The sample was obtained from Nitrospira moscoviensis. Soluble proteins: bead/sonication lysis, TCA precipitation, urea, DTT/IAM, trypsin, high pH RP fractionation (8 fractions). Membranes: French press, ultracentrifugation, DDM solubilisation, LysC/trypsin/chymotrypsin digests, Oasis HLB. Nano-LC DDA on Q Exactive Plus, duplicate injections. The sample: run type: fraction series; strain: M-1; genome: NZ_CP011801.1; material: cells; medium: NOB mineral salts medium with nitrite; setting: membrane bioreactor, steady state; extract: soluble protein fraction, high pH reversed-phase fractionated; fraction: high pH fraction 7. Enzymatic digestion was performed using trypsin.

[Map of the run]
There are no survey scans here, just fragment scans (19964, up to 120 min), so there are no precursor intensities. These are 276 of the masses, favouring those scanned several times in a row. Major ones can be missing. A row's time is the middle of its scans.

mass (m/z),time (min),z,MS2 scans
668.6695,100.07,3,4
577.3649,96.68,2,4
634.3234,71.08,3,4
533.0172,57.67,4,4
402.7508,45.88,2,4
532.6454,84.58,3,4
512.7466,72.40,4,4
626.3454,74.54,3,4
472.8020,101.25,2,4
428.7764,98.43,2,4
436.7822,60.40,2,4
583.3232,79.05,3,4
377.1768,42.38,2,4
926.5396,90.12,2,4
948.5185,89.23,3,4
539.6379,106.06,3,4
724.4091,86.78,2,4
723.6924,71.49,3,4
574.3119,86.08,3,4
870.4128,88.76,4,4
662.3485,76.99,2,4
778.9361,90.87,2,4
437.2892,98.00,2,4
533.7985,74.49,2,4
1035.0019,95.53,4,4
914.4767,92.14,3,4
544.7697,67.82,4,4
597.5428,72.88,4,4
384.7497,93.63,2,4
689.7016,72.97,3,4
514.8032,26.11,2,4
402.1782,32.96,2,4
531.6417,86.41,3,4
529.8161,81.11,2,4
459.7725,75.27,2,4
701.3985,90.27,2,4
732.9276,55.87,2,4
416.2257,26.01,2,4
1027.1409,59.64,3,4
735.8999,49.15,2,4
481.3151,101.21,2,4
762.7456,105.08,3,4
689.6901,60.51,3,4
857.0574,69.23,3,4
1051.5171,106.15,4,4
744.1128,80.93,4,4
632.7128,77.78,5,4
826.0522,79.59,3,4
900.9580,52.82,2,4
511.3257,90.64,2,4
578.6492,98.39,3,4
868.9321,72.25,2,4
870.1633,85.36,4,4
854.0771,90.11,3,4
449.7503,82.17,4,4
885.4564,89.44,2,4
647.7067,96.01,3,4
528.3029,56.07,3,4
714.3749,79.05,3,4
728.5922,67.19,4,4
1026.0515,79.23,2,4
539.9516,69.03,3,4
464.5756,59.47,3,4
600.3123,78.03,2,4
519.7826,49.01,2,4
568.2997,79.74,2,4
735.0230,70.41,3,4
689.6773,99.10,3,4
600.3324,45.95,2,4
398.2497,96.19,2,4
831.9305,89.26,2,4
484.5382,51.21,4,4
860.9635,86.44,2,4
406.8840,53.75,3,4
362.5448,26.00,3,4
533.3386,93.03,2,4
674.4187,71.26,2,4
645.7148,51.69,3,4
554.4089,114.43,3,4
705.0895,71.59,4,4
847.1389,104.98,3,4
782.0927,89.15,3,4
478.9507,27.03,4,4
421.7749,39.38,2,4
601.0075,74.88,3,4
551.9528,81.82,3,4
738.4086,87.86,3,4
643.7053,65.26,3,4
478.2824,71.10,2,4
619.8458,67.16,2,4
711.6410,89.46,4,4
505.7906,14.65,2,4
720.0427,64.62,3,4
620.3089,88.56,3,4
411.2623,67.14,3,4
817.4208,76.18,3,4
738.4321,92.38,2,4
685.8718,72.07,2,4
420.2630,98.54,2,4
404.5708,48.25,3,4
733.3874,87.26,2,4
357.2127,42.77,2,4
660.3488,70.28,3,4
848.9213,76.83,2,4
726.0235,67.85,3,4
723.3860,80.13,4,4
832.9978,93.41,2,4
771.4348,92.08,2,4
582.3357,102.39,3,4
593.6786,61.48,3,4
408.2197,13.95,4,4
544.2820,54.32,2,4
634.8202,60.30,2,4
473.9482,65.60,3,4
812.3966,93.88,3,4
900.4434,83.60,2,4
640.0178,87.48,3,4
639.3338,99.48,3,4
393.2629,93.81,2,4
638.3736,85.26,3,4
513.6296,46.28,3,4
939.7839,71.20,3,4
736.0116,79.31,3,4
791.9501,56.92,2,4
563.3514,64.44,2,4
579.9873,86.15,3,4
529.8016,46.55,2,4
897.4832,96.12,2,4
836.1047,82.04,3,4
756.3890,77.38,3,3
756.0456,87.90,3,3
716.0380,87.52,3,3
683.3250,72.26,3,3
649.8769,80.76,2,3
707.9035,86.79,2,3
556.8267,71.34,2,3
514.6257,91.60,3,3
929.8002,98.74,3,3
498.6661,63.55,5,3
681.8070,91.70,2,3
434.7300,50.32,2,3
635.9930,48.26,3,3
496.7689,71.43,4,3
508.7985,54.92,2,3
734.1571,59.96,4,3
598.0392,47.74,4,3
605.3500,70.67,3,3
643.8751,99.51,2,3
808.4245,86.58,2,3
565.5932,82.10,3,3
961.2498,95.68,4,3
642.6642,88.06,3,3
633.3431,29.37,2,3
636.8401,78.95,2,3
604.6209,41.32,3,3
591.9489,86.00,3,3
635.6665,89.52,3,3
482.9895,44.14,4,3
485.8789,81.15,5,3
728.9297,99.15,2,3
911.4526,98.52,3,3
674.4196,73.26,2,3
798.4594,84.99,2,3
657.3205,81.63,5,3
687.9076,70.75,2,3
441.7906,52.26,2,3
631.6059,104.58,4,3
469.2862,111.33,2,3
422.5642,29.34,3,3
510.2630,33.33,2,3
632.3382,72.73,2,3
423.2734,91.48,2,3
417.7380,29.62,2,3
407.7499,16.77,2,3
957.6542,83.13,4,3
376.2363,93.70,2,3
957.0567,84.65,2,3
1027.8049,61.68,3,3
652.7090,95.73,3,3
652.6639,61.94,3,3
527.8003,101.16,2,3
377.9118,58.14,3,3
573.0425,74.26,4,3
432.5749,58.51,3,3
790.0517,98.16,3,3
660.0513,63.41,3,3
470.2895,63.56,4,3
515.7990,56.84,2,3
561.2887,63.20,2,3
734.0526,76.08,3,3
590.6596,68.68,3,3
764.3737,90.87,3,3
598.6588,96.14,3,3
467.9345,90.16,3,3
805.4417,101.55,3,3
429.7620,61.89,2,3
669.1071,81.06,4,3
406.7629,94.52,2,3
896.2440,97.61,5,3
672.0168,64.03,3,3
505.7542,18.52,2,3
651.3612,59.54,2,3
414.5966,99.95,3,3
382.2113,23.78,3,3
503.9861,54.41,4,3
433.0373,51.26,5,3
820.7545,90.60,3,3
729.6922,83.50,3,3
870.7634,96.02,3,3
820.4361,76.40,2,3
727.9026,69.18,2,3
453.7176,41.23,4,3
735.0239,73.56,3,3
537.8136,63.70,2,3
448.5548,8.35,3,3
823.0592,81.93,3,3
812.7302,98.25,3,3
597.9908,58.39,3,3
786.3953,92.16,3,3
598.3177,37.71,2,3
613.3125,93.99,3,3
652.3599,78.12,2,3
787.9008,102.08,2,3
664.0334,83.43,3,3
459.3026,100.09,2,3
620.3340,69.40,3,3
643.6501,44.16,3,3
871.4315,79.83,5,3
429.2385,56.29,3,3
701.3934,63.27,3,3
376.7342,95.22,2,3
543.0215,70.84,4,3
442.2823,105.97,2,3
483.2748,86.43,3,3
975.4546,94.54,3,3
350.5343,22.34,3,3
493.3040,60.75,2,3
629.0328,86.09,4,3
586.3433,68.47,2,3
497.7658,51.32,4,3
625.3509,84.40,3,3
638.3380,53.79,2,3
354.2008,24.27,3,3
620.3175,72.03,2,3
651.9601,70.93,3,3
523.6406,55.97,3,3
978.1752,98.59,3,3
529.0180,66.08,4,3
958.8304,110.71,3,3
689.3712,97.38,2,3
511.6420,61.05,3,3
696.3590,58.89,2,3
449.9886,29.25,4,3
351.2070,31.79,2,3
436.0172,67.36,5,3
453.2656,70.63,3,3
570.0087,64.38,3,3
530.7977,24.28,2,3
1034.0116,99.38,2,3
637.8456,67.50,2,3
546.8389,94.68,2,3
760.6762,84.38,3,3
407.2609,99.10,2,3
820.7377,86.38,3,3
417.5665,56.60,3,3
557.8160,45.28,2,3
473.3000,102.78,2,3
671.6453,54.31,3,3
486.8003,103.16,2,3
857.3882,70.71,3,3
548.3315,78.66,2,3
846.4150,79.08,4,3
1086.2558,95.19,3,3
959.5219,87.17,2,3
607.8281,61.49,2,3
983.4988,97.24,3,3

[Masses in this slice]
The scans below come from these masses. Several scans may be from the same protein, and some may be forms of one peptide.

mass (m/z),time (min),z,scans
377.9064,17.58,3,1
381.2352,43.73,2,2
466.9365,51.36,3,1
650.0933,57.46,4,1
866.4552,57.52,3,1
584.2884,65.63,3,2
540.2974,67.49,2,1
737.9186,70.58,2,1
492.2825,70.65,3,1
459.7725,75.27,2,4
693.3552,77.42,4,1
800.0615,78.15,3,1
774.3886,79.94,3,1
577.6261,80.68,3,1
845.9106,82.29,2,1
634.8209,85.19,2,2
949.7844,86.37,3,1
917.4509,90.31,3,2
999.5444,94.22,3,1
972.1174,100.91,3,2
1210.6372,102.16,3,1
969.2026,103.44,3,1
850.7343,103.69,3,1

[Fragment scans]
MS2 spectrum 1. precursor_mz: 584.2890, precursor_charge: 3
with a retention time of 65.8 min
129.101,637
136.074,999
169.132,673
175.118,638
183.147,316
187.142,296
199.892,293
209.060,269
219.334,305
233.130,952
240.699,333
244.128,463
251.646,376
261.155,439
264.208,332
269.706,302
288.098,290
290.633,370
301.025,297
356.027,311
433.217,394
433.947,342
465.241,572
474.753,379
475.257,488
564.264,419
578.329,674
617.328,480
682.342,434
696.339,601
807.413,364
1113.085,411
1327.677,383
Fragment annotation: nothing assigned
Leading candidate: unknown

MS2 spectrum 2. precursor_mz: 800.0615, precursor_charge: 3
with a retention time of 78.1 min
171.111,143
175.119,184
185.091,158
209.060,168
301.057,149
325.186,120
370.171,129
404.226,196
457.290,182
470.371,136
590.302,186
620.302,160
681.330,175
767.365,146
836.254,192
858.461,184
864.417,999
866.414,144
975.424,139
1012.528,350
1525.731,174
Fragment annotation:
y1: 175.119
y3: 404.226
y5: 620.302
y6: 767.365
y7: 864.417
y12++: 681.330
b2: 171.111
internal PS: 185.091
internal PSGQ: 370.171
Leading candidate: VAM(ox)GYLLPSSPSGQQPFTDQTR selected as M+2 (prob. 0.90)
Protein: DUF4331 domain-containing protein (NITMOv2_0564, A0A0K2G7U3)

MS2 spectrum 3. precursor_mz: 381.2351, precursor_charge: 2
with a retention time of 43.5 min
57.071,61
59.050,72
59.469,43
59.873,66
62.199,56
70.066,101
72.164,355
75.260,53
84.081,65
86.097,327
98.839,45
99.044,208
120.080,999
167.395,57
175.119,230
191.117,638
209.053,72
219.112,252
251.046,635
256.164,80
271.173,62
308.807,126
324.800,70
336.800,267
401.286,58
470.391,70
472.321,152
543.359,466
Fragment annotation:
y1: 175.119
y3: 401.286
y4: 472.321
y5: 543.359
b2: 219.112
y2-NH3: 271.173
a2: 191.117
internal AAL: 256.164
Imm-L/I: 86.097
Imm-F: 120.080
Leading candidate: AFAALLR (prob. 0.99)
Protein: Pyruvate decarboxylase (cfp, A0A0K2GF34)

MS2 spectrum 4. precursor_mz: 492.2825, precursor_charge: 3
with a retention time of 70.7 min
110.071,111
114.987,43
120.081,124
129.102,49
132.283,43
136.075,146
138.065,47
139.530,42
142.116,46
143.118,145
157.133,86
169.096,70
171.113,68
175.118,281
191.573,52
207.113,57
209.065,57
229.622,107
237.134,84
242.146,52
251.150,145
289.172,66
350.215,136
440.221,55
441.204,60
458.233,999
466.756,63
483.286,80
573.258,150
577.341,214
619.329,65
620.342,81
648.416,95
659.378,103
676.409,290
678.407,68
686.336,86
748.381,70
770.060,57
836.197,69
Fragment annotation:
y1: 175.118
y4: 458.233
y4++: 229.622
y5: 573.258
y6: 686.336
b2: 251.150
b3: 350.215
b5: 577.341
b5++: 289.172
b6: 676.409
y4-H2O: 440.221
y4-NH3: 441.204
b6-NH3: 659.378
a6: 648.416
internal PA: 169.096
internal HV: 237.134
Imm-H: 110.071
Leading candidate: LHVLNVLLDPADR (prob. 0.99)
Protein: Pyruvate decarboxylase (cfp, A0A0K2GF34)

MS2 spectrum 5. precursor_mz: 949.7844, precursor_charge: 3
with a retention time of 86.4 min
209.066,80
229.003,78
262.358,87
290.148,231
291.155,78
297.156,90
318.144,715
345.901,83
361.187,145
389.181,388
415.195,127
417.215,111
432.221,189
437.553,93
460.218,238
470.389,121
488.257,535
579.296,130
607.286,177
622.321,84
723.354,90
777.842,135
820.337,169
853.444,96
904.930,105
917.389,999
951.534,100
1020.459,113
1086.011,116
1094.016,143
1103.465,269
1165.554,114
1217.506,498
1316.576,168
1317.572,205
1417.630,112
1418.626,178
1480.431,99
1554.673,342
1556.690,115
Fragment annotation:
y4: 417.215
y5: 488.257
y8: 820.337
y9: 917.389
y10: 1103.465
y11: 1217.506
y12: 1316.576
y13: 1417.630
y14: 1554.673
y14++: 777.842
internal AAF: 290.148
internal PGY: 318.144
internal AAFA: 361.187
internal PGYA: 389.181
internal PGYAA: 460.218
internal PGYAAF: 607.286
y12 iso1: 1317.572
y13 iso1: 1418.626
Leading candidate: SIPGYAAFATAQIHTVNWPGC(cam)DAGQGR selected as M+2 (prob. 0.65); SIPGYAAFATAQ(deam)IHTVNWPGC(cam)DAGQGR selected as M+1 (prob. 0.25)
Protein: DUF4331 domain-containing protein (NITMOv2_0564, A0A0K2G7U3)

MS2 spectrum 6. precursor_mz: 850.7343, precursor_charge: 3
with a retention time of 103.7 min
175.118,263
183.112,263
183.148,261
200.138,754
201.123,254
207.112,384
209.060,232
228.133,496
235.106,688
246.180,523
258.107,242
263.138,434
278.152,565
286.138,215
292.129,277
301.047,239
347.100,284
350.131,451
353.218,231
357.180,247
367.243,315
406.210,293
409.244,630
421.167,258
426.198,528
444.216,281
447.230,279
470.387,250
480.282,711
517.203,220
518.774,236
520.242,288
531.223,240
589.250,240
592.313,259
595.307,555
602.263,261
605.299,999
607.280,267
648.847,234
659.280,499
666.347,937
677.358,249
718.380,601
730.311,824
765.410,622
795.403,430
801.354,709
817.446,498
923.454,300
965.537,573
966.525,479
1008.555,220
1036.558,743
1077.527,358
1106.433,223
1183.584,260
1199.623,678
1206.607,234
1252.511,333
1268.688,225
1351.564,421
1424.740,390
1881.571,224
Fragment annotation:
y2: 246.180
y3: 409.244
y4: 480.282
y5: 595.307
y6: 666.347
y7: 765.410
y9: 965.537
y10: 1036.558
y11: 1199.623
y15++: 795.403
b6: 602.263
b7: 659.280
b8: 730.311
b9: 801.354
b13: 1252.511
b14: 1351.564
internal ADA: 258.107
internal DLG: 286.138
internal SGF: 292.129
internal AC(cam)D: 347.100
internal DAY: 350.131
internal ADAY: 421.167
Leading candidate: AAAC(cam)DLGAAC(cam)SGFVYALSVADAYVK (prob. 0.99)
Protein: Beta-ketoacyl-[acyl-carrier-protein] synthase III (fabH, A0A0K2G811)

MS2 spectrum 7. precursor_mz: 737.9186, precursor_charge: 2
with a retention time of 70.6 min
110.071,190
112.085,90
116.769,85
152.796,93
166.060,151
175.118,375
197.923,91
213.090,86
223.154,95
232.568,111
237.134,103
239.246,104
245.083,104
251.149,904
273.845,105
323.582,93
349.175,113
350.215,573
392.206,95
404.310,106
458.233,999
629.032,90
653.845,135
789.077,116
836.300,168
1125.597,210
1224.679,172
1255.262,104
The same neutral mass as scan 4, at another charge and at about the same time. Recurring here: scan 4's b2, b3, y1 and y4.
Fragment annotation:
y1: 175.118
y4: 458.233
y11: 1224.679
b2: 251.149
b3: 350.215
a2: 223.154
internal HV: 237.134
Imm-H: 110.071
Imm-R-NH3: 112.085
Leading candidate: LHVLNVLLDPADR (prob. 0.90)
Protein: Pyruvate decarboxylase (cfp, A0A0K2GF34)

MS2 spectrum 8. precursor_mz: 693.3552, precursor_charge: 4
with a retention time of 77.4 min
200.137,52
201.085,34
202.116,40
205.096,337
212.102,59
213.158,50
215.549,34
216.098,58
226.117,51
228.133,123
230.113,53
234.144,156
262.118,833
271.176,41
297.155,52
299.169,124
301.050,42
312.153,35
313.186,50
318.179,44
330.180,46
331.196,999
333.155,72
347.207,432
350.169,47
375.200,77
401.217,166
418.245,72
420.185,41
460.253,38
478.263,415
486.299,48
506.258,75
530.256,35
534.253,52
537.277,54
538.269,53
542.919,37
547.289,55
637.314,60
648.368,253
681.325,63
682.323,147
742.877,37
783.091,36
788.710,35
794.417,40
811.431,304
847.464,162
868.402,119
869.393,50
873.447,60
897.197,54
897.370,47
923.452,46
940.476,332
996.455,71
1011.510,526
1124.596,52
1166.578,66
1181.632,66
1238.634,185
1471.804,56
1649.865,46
Fragment annotation:
y3: 401.217
y4: 538.269
y6: 682.323
y7: 868.402
y8: 996.455
y9++: 534.253
y10: 1166.578
b2: 230.113
y6-NH3++: 333.155
b2-H2O: 212.102
b15-H2O++: 742.877
a2: 202.116
a3: 299.169
Leading candidate: QTPGAAPWHALTAEAVVAQWGSHPER selected as M+3 (prob. 0.90)
Protein: Calcium-transporting ATPase (yloB, A0A0K2GI47)

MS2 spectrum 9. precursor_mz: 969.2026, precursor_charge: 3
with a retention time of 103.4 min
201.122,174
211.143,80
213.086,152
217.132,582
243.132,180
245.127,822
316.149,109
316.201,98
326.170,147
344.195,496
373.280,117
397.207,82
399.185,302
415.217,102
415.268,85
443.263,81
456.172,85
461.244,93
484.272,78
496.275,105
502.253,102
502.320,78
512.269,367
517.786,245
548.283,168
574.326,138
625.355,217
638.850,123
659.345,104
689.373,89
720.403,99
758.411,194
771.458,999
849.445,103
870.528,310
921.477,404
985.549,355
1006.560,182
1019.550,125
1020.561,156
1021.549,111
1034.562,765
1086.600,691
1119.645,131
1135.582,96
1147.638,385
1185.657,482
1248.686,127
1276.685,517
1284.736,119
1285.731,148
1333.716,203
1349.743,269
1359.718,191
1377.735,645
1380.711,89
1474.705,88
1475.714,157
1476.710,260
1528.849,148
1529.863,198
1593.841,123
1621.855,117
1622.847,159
Fragment annotation:
y3: 373.280
y4: 502.320
y7: 771.458
y8: 870.528
y9: 985.549
y10: 1086.600
y11: 1185.657
y12: 1284.736
y14: 1528.849
b4: 548.283
b6: 758.411
b7: 921.477
b7++: 461.244
b8: 1034.562
b8++: 517.786
b9: 1147.638
b9++: 574.326
b10: 1276.685
b10++: 638.850
b11: 1377.735
b11++: 689.373
b13: 1621.855
y9-H2O++: 484.272
y22-H2O++: 1248.686
b11-H2O: 1359.718
a2: 201.122
a9: 1119.645
a11: 1349.743
internal PL: 211.143
internal PF-CO: 217.132
internal IE: 243.132
internal PF: 245.127
internal VTD: 316.149
internal PFV: 344.195
internal PTAE: 399.185
internal VVTD: 415.217
internal PFVV: 443.263
internal PTAEL: 512.269
internal PTAELI: 625.355
y12 iso1: 1285.731
y14 iso1: 1529.863
b13 iso1: 1622.847
Leading candidate: DLYRPLYLIETPFVVTDVPTAELIK (prob. 0.99)
Protein: UDP-glucose 6-dehydrogenase (udg, A0A0K2GIT0)
Apparently also in the isolation window: AKPADLVIM(ox)DILMPDQDGLESIMTLR (3+, m/z 967.83): y6 720.403, y7 849.445, y9 1019.550, y13 1474.705

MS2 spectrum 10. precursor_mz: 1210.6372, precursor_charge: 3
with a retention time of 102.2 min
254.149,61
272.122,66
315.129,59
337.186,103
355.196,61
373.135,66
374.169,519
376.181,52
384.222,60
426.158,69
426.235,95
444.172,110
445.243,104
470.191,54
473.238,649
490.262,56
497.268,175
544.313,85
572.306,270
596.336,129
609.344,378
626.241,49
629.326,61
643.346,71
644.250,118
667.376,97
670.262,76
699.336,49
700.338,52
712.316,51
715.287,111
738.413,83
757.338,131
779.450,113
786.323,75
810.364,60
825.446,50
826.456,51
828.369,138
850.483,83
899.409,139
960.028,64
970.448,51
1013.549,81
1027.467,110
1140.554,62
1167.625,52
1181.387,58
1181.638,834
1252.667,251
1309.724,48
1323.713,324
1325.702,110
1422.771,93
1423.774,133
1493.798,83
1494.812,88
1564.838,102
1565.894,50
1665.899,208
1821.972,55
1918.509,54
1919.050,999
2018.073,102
Fragment annotation:
y5: 609.344
y7: 779.450
y8: 850.483
y9: 1013.549
y11: 1181.638
y12: 1252.667
y13: 1323.713
y14: 1422.771
y15: 1493.798
y16: 1564.838
y17: 1665.899
y19: 1821.972
y20: 1919.050
y20++: 960.028
b4: 373.135
b5: 444.172
b7: 644.250
b8: 757.338
b9: 828.369
b10: 899.409
b11: 970.448
b12: 1027.467
b13: 1140.554
y15-H2O++: 738.413
b5-H2O: 426.158
b7-H2O: 626.241
b9-H2O: 810.364
internal VPG: 254.149
internal AEA: 272.122
internal PGVT: 355.196
internal PFE: 374.169
internal PGVTA: 426.235
internal PFEV: 473.238
internal PGVTAA: 497.268
internal PFEVV: 572.306
y14 iso1: 1423.774
y15 iso1: 1494.812
Leading candidate: GGEEAEALAAAGIPFEVVPGVTAAVAAPAYAGIPVTHR (prob. 0.99)
Protein: uroporphyrinogen-III C-methyltransferase (hemD, A0A0K2GBE6)

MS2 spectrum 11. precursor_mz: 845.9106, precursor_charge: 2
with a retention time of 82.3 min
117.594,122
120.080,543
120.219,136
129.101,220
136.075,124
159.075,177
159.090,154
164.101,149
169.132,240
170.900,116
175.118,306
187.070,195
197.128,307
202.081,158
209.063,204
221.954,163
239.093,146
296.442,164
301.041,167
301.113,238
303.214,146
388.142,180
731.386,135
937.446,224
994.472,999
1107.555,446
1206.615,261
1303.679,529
Fragment annotation:
y1: 175.118
y8: 937.446
y9: 994.472
y10: 1107.555
y11: 1206.615
y12: 1303.679
b2: 187.070
b3: 301.113
b4: 388.142
a2: 159.075
internal PV-CO: 169.132
internal PV: 197.128
internal NS: 202.081
Imm-W: 159.090
Leading candidate: DANSPVIGGWMTSSLR (prob. 0.99)
Protein: DUF4331 domain-containing protein (NITMOv2_0564, A0A0K2G7U3)

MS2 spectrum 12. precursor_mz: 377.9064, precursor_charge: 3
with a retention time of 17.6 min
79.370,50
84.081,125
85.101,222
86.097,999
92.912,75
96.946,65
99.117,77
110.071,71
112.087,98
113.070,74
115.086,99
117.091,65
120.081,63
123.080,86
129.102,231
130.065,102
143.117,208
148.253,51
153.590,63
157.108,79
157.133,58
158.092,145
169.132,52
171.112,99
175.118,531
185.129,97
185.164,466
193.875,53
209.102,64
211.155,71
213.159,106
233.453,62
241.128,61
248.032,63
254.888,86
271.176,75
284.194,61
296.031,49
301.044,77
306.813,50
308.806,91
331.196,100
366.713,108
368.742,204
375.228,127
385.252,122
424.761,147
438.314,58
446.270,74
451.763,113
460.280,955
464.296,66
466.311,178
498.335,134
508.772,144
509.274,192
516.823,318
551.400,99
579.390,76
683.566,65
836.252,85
Fragment annotation:
y1: 175.118
y3: 385.252
y6++: 375.228
y7++: 424.761
y8++: 460.280
y9++: 516.823
b2: 213.159
b3: 284.194
y1-H2O: 157.108
y1-NH3: 158.092
y2-NH3: 271.176
y5-NH3++: 331.196
y6-NH3++: 366.713
y8-NH3++: 451.763
a2: 185.164
internal AV-CO: 143.117
internal LA-CO: 157.133
internal AV: 171.112
internal LA: 185.129
internal AH: 209.102
Imm-L/I: 86.097
Imm-H: 110.071
Imm-R-NH3: 112.087
Leading candidate: VLAVAHRPLR (prob. 0.99)
Protein: Calcium-transporting ATPase (yloB, A0A0K2GI47)

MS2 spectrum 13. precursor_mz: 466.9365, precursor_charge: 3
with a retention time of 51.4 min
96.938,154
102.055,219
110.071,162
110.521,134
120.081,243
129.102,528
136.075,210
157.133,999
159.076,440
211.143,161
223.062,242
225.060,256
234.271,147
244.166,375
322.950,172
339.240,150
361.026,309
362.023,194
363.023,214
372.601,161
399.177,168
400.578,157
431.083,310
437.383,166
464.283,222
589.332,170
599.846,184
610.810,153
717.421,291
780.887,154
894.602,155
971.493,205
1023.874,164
Fragment annotation:
y2: 244.166
y5: 589.332
y6: 717.421
y8++: 464.283
y1-H2O: 129.102
a2: 157.133
internal PLK: 339.240
Imm-E: 102.055
Leading candidate: ALTGEPLKITMPK (prob. 0.90)
Protein: Methylamine utilization protein MauG (ccA1, A0A0K2G8U7)

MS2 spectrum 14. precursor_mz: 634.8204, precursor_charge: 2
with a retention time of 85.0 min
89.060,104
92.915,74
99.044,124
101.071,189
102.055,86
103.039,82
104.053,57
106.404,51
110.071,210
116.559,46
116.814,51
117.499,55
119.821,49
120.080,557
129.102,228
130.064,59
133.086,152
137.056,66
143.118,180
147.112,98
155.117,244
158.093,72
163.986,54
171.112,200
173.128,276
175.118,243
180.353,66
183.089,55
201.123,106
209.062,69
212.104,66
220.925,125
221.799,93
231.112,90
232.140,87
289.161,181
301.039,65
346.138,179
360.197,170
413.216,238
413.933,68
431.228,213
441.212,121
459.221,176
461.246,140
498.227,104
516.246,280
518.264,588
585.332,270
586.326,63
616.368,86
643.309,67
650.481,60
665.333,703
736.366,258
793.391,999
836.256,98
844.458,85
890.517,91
Fragment annotation:
y1: 175.118
y2: 232.140
y3: 289.161
y4: 360.197
y5: 461.246
y6: 518.264
y7: 665.333
y8: 736.366
y9: 793.391
y1-NH3: 158.093
b3-NH3: 346.138
b4-NH3: 459.221
b5-NH3: 516.246
a1: 101.071
internal IG-CO: 143.118
internal IG: 171.112
internal SI-CO: 173.128
internal SI: 201.123
Imm-F: 120.080
Leading candidate: QFSIGAFGTAGGR (prob. 0.99)
Protein: Methylamine utilization protein MauG (ccA1, A0A0K2G8U7)

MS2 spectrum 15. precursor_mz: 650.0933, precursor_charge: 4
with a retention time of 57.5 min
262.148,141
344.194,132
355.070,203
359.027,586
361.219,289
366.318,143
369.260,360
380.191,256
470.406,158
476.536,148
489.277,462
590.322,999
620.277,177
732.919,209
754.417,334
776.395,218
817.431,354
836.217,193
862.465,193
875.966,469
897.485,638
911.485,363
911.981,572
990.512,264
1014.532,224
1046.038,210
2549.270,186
Fragment annotation:
y2: 262.148
y3: 361.219
y4: 489.277
y5: 590.322
y6: 776.395
b3: 369.260
b13++: 754.417
b16++: 875.966
b17++: 911.485
y3-NH3: 344.194
y6-NH3++: 380.191
b19-H2O++: 1046.038
b17++ iso1: 911.981
Leading candidate: VLRPQPTFDRPTVEGGAWTQVSR (prob. 0.90)
Protein: DUF4331 domain-containing protein (NITMOv2_0564, A0A0K2G7U3)

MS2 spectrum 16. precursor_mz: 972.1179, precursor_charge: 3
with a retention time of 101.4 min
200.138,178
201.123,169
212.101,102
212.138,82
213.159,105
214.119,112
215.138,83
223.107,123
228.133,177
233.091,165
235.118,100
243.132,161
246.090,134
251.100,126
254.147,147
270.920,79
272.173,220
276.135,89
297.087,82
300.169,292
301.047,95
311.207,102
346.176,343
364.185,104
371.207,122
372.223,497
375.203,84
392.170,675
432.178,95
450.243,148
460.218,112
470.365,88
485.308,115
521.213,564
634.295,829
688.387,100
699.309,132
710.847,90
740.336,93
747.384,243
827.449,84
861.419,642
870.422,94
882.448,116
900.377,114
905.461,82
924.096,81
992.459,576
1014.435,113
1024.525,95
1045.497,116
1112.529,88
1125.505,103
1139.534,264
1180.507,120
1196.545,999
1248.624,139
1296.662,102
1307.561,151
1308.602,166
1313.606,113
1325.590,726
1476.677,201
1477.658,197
Fragment annotation:
y3: 392.170
y4: 521.213
y5: 634.295
y6: 747.384
y7: 861.419
y8: 992.459
y9: 1139.534
y10: 1196.545
y11: 1325.590
b2: 251.100
b3: 364.185
b8: 882.448
b9: 1045.497
b13: 1476.677
y12-H2O++: 710.847
b2-H2O: 233.091
b3-H2O: 346.176
a2: 223.107
internal NI-CO: 200.138
internal SL: 201.123
internal NP: 212.101
internal LV: 213.159
internal VN: 214.119
internal IE-CO: 215.138
internal NI: 228.133
internal PH: 235.118
internal IE: 243.132
internal MN: 246.090
internal PHAYTE: 699.309
Leading candidate: YSLVNPHAYTESNIEGFMNILEGC(cam)R (prob. 0.99)
Protein: Putative 37.6 kDa protein in cld 5'region (NITMOv2_4523, A0A0K2GJV1)

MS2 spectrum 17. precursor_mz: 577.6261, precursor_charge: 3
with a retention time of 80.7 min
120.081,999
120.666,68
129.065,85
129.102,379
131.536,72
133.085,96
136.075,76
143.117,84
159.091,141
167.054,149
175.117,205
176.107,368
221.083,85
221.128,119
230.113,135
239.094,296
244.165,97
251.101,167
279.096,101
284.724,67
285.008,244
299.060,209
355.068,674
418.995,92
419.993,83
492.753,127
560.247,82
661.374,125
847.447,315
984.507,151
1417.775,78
Fragment annotation:
y1: 175.117
y5: 661.374
y6: 847.447
y7: 984.507
y7++: 492.753
a2: 221.128
Imm-F: 120.081
Imm-W: 159.091
Leading candidate: FTQEQIHWLEMIR (prob. 0.90)
Protein: Type III restriction protein res subunit (NITMOv2_1883, A0A0K2GBH7)

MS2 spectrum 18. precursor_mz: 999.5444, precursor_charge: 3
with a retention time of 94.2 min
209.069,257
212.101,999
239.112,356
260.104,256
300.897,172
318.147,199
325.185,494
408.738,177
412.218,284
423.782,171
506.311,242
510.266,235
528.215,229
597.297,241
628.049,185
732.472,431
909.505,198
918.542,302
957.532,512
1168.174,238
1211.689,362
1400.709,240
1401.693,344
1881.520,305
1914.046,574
Fragment annotation:
y4: 506.311
y6: 732.472
y8: 918.542
y17: 1914.046
y17++: 957.532
b5: 510.266
b6: 597.297
internal PNL: 325.185
internal PNLS: 412.218
Leading candidate: ANPNLSPLM(ox)KPLNLTAEEKADLIAFLR selected as M+1 (prob. 0.60); other (prob. 0.40)
Protein: Methylamine utilization protein MauG (ccA1, A0A0K2G8U7), if the peptide is right

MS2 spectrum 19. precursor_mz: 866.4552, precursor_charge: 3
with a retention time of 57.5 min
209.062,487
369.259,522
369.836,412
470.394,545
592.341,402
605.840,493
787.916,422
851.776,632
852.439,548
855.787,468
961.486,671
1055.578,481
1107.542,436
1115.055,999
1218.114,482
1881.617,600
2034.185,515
Fragment annotation:
y9: 961.486
y20++: 1115.055
b3: 369.259
b10++: 605.840
Leading candidate: VLRPQPTFDRPTVEGGAWTQVSR (prob. 0.60); other (prob. 0.40)
Protein: DUF4331 domain-containing protein (NITMOv2_0564, A0A0K2G7U3), if the peptide is right

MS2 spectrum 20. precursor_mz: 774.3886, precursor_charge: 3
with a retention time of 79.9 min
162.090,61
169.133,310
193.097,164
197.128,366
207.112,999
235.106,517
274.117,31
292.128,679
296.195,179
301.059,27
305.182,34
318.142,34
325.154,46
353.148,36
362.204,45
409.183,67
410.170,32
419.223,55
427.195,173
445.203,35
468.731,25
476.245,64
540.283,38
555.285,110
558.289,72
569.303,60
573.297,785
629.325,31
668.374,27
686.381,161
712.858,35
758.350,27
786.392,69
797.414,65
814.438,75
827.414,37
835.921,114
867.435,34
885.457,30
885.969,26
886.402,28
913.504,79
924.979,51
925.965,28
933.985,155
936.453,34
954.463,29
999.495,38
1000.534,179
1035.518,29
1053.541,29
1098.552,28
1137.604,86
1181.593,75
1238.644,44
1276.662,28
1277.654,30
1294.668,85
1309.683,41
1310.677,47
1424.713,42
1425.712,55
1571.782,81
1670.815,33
Fragment annotation:
y3: 305.182
y4: 362.204
y5: 419.223
y6: 476.245
y7: 573.297
y8: 686.381
y9: 814.438
y10: 913.504
y11: 1000.534
y12: 1137.604
y12++: 569.303
y13: 1238.644
y14: 1309.683
y15: 1424.713
y15++: 712.858
y16: 1571.782
y16++: 786.392
y17++: 835.921
y18++: 885.457
y19++: 933.985
b2: 235.106
b3: 292.128
y7-H2O: 555.285
y8-H2O: 668.374
y9-NH3: 797.414
y17-NH3++: 827.414
y19-H2O++: 924.979
y21-NH3++: 1035.518
b3-H2O: 274.117
a2: 207.112
internal PV-CO: 169.133
internal PV: 197.128
internal PVV: 296.195
internal GYP: 318.142
internal PGGGGT: 427.195
internal PVVFD: 558.289
internal PVVFDA: 629.325
y14 iso1: 1310.677
y15 iso1: 1425.712
Leading candidate: SFGYPVVFDATHSVQLPGGGGTK (prob. 0.99)
Protein: 2-dehydro-3-deoxyphosphooctonate aldolase (kdsA, A0A0K2GGE4)

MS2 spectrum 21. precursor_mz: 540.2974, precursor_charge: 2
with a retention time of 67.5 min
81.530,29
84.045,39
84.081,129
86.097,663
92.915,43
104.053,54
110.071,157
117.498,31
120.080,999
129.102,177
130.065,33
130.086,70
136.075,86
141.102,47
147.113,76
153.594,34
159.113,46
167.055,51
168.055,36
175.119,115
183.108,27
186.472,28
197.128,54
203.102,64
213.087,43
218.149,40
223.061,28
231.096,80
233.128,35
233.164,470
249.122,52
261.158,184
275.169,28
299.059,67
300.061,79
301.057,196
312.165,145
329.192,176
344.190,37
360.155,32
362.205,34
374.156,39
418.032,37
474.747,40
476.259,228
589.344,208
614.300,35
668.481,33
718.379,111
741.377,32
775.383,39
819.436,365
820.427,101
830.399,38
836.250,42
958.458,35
Fragment annotation:
y1: 175.119
y3: 329.192
y4: 476.259
y5: 589.344
y6: 718.379
y7: 819.436
b2: 261.158
b3: 362.205
y3-NH3: 312.165
y8-H2O++: 474.747
b3-H2O: 344.190
a2: 233.164
internal TE-CO: 203.102
internal TE-H2O: 213.087
internal TE: 231.096
internal FT: 249.122
Imm-E-H2O: 84.045
Imm-L/I: 86.097
Imm-F: 120.080
Leading candidate: LFTEIFPGR (prob. 0.99)
Protein: Type III restriction protein res subunit (NITMOv2_1883, A0A0K2GBH7)

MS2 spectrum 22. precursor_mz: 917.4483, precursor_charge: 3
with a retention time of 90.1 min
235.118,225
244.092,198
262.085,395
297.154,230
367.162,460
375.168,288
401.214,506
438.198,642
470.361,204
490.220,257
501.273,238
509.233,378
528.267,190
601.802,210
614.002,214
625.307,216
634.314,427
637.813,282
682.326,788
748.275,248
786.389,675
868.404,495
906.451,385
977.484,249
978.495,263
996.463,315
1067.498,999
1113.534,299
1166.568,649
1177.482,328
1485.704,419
Fragment annotation:
y3: 401.214
y5: 625.307
y6: 682.326
y7: 868.404
y8: 996.463
y9: 1067.498
y10: 1166.568
b4: 367.162
b5: 438.198
b6: 509.233
b11: 1113.534
b15: 1485.704
y8-NH3++: 490.220
b13-H2O++: 634.314
internal HP: 235.118
internal PGAA: 297.154
Leading candidate: (pyro)-QTPGAAPWHALTAEAVVAQWGSHPER (prob. 0.90)
Protein: Calcium-transporting ATPase (yloB, A0A0K2GI47)

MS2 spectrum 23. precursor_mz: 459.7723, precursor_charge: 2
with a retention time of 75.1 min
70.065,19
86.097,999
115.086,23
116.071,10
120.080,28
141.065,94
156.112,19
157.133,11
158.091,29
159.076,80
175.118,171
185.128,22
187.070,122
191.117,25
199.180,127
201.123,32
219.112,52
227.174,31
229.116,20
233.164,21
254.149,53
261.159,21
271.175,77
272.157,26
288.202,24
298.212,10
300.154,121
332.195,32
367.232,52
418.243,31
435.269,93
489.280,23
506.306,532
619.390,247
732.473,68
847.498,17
Fragment annotation:
y1: 175.118
y2: 288.202
y3: 435.269
y4: 506.306
y5: 619.390
y6: 732.473
y7: 847.498
b2: 187.070
b3: 300.154
y1-NH3: 158.091
y2-NH3: 271.175
y3-NH3: 418.243
y4-NH3: 489.280
a2: 159.076
a3: 272.157
internal IA-CO: 157.133
internal IA: 185.128
internal AF-CO: 191.117
internal LI-CO: 199.180
internal DL-CO: 201.123
internal AF: 219.112
internal LI: 227.174
internal DL: 229.116
internal FL-CO: 233.164
internal FL: 261.159
internal LIA: 298.212
internal IAF: 332.195
Imm-L/I: 86.097
Imm-F: 120.080
Leading candidate: ADLIAFLR (prob. 0.99)
Protein: Methylamine utilization protein MauG (ccA1, A0A0K2G8U7)

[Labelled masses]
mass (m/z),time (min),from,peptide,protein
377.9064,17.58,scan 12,VLAVAHRPLR,yloB
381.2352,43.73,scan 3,AFAALLR,cfp
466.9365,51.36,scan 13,ALTGEPLKITMPK,ccA1
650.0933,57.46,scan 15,VLRPQPTFDRPTVEGGAWTQVSR,DUF4331 domain-containing protein (A0A0K2G7U3)
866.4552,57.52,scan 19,VLRPQPTFDRPTVEGGAWTQVSR (uncertain),"DUF4331 domain-containing protein (A0A0K2G7U3), if the peptide is right"
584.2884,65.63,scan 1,unassigned,-
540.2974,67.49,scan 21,LFTEIFPGR,Type III restriction protein res subunit (A0A0K2GBH7)
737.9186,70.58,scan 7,LHVLNVLLDPADR,cfp
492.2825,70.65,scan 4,LHVLNVLLDPADR,cfp
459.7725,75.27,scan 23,ADLIAFLR,ccA1
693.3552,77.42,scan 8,QTPGAAPWHALTAEAVVAQWGSHPER selected as M+3,yloB
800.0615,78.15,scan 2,VAM(ox)GYLLPSSPSGQQPFTDQTR selected as M+2,DUF4331 domain-containing protein (A0A0K2G7U3)
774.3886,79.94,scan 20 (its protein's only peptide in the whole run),SFGYPVVFDATHSVQLPGGGGTK,kdsA (rests on one peptide)
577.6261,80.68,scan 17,FTQEQIHWLEMIR,Type III restriction protein res subunit (A0A0K2GBH7)
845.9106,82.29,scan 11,DANSPVIGGWMTSSLR,DUF4331 domain-containing protein (A0A0K2G7U3)
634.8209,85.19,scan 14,QFSIGAFGTAGGR,ccA1
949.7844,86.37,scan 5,SIPGYAAFATAQIHTVNWPGC(cam)DAGQGR selected as M+2 (uncertain),DUF4331 domain-containing protein (A0A0K2G7U3)
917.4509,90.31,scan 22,(pyro)-QTPGAAPWHALTAEAVVAQWGSHPER,yloB
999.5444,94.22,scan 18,ANPNLSPLM(ox)KPLNLTAEEKADLIAFLR selected as M+1 (uncertain),"ccA1, if the peptide is right"
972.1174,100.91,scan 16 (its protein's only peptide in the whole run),YSLVNPHAYTESNIEGFMNILEGC(cam)R,Putative 37.6 kDa protein in cld 5'region (A0A0K2GJV1) (rests on one peptide)
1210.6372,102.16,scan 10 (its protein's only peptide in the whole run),GGEEAEALAAAGIPFEVVPGVTAAVAAPAYAGIPVTHR,hemD (rests on one peptide)
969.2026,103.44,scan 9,DLYRPLYLIETPFVVTDVPTAELIK,udg
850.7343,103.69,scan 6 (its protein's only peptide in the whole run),AAAC(cam)DLGAAC(cam)SGFVYALSVADAYVK,fabH (rests on one peptide)

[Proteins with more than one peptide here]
- Scans 2, 5, 11 and 15: 4 peptides of DUF4331 domain-containing protein (NITMOv2_0564, A0A0K2G7U3). These scans cover residues 195-221, 277-292, 296-318 and 460-481 of its 508 residues. Scan 19 may belong here too.
- Scans 3, 4 and 7: 2 peptides of Pyruvate decarboxylase (cfp, A0A0K2GF34). These scans cover residues 150-156 and 519-531 of its 551 residues.
- Scans 8, 12 and 22: 2 peptides of Calcium-transporting ATPase (yloB, A0A0K2GI47). These scans cover residues 7-32 and 530-539 of its 924 residues.
- Scans 13, 14 and 23: 3 peptides of Methylamine utilization protein MauG (ccA1, A0A0K2G8U7). These scans cover residues 80-92 and 308-328 of its 331 residues. Scan 18 may belong here too.
- Scans 17 and 21: 2 peptides of Type III restriction protein res subunit (NITMOv2_1883, A0A0K2GBH7). These scans cover residues 465-473 and 883-895 of its 944 residues.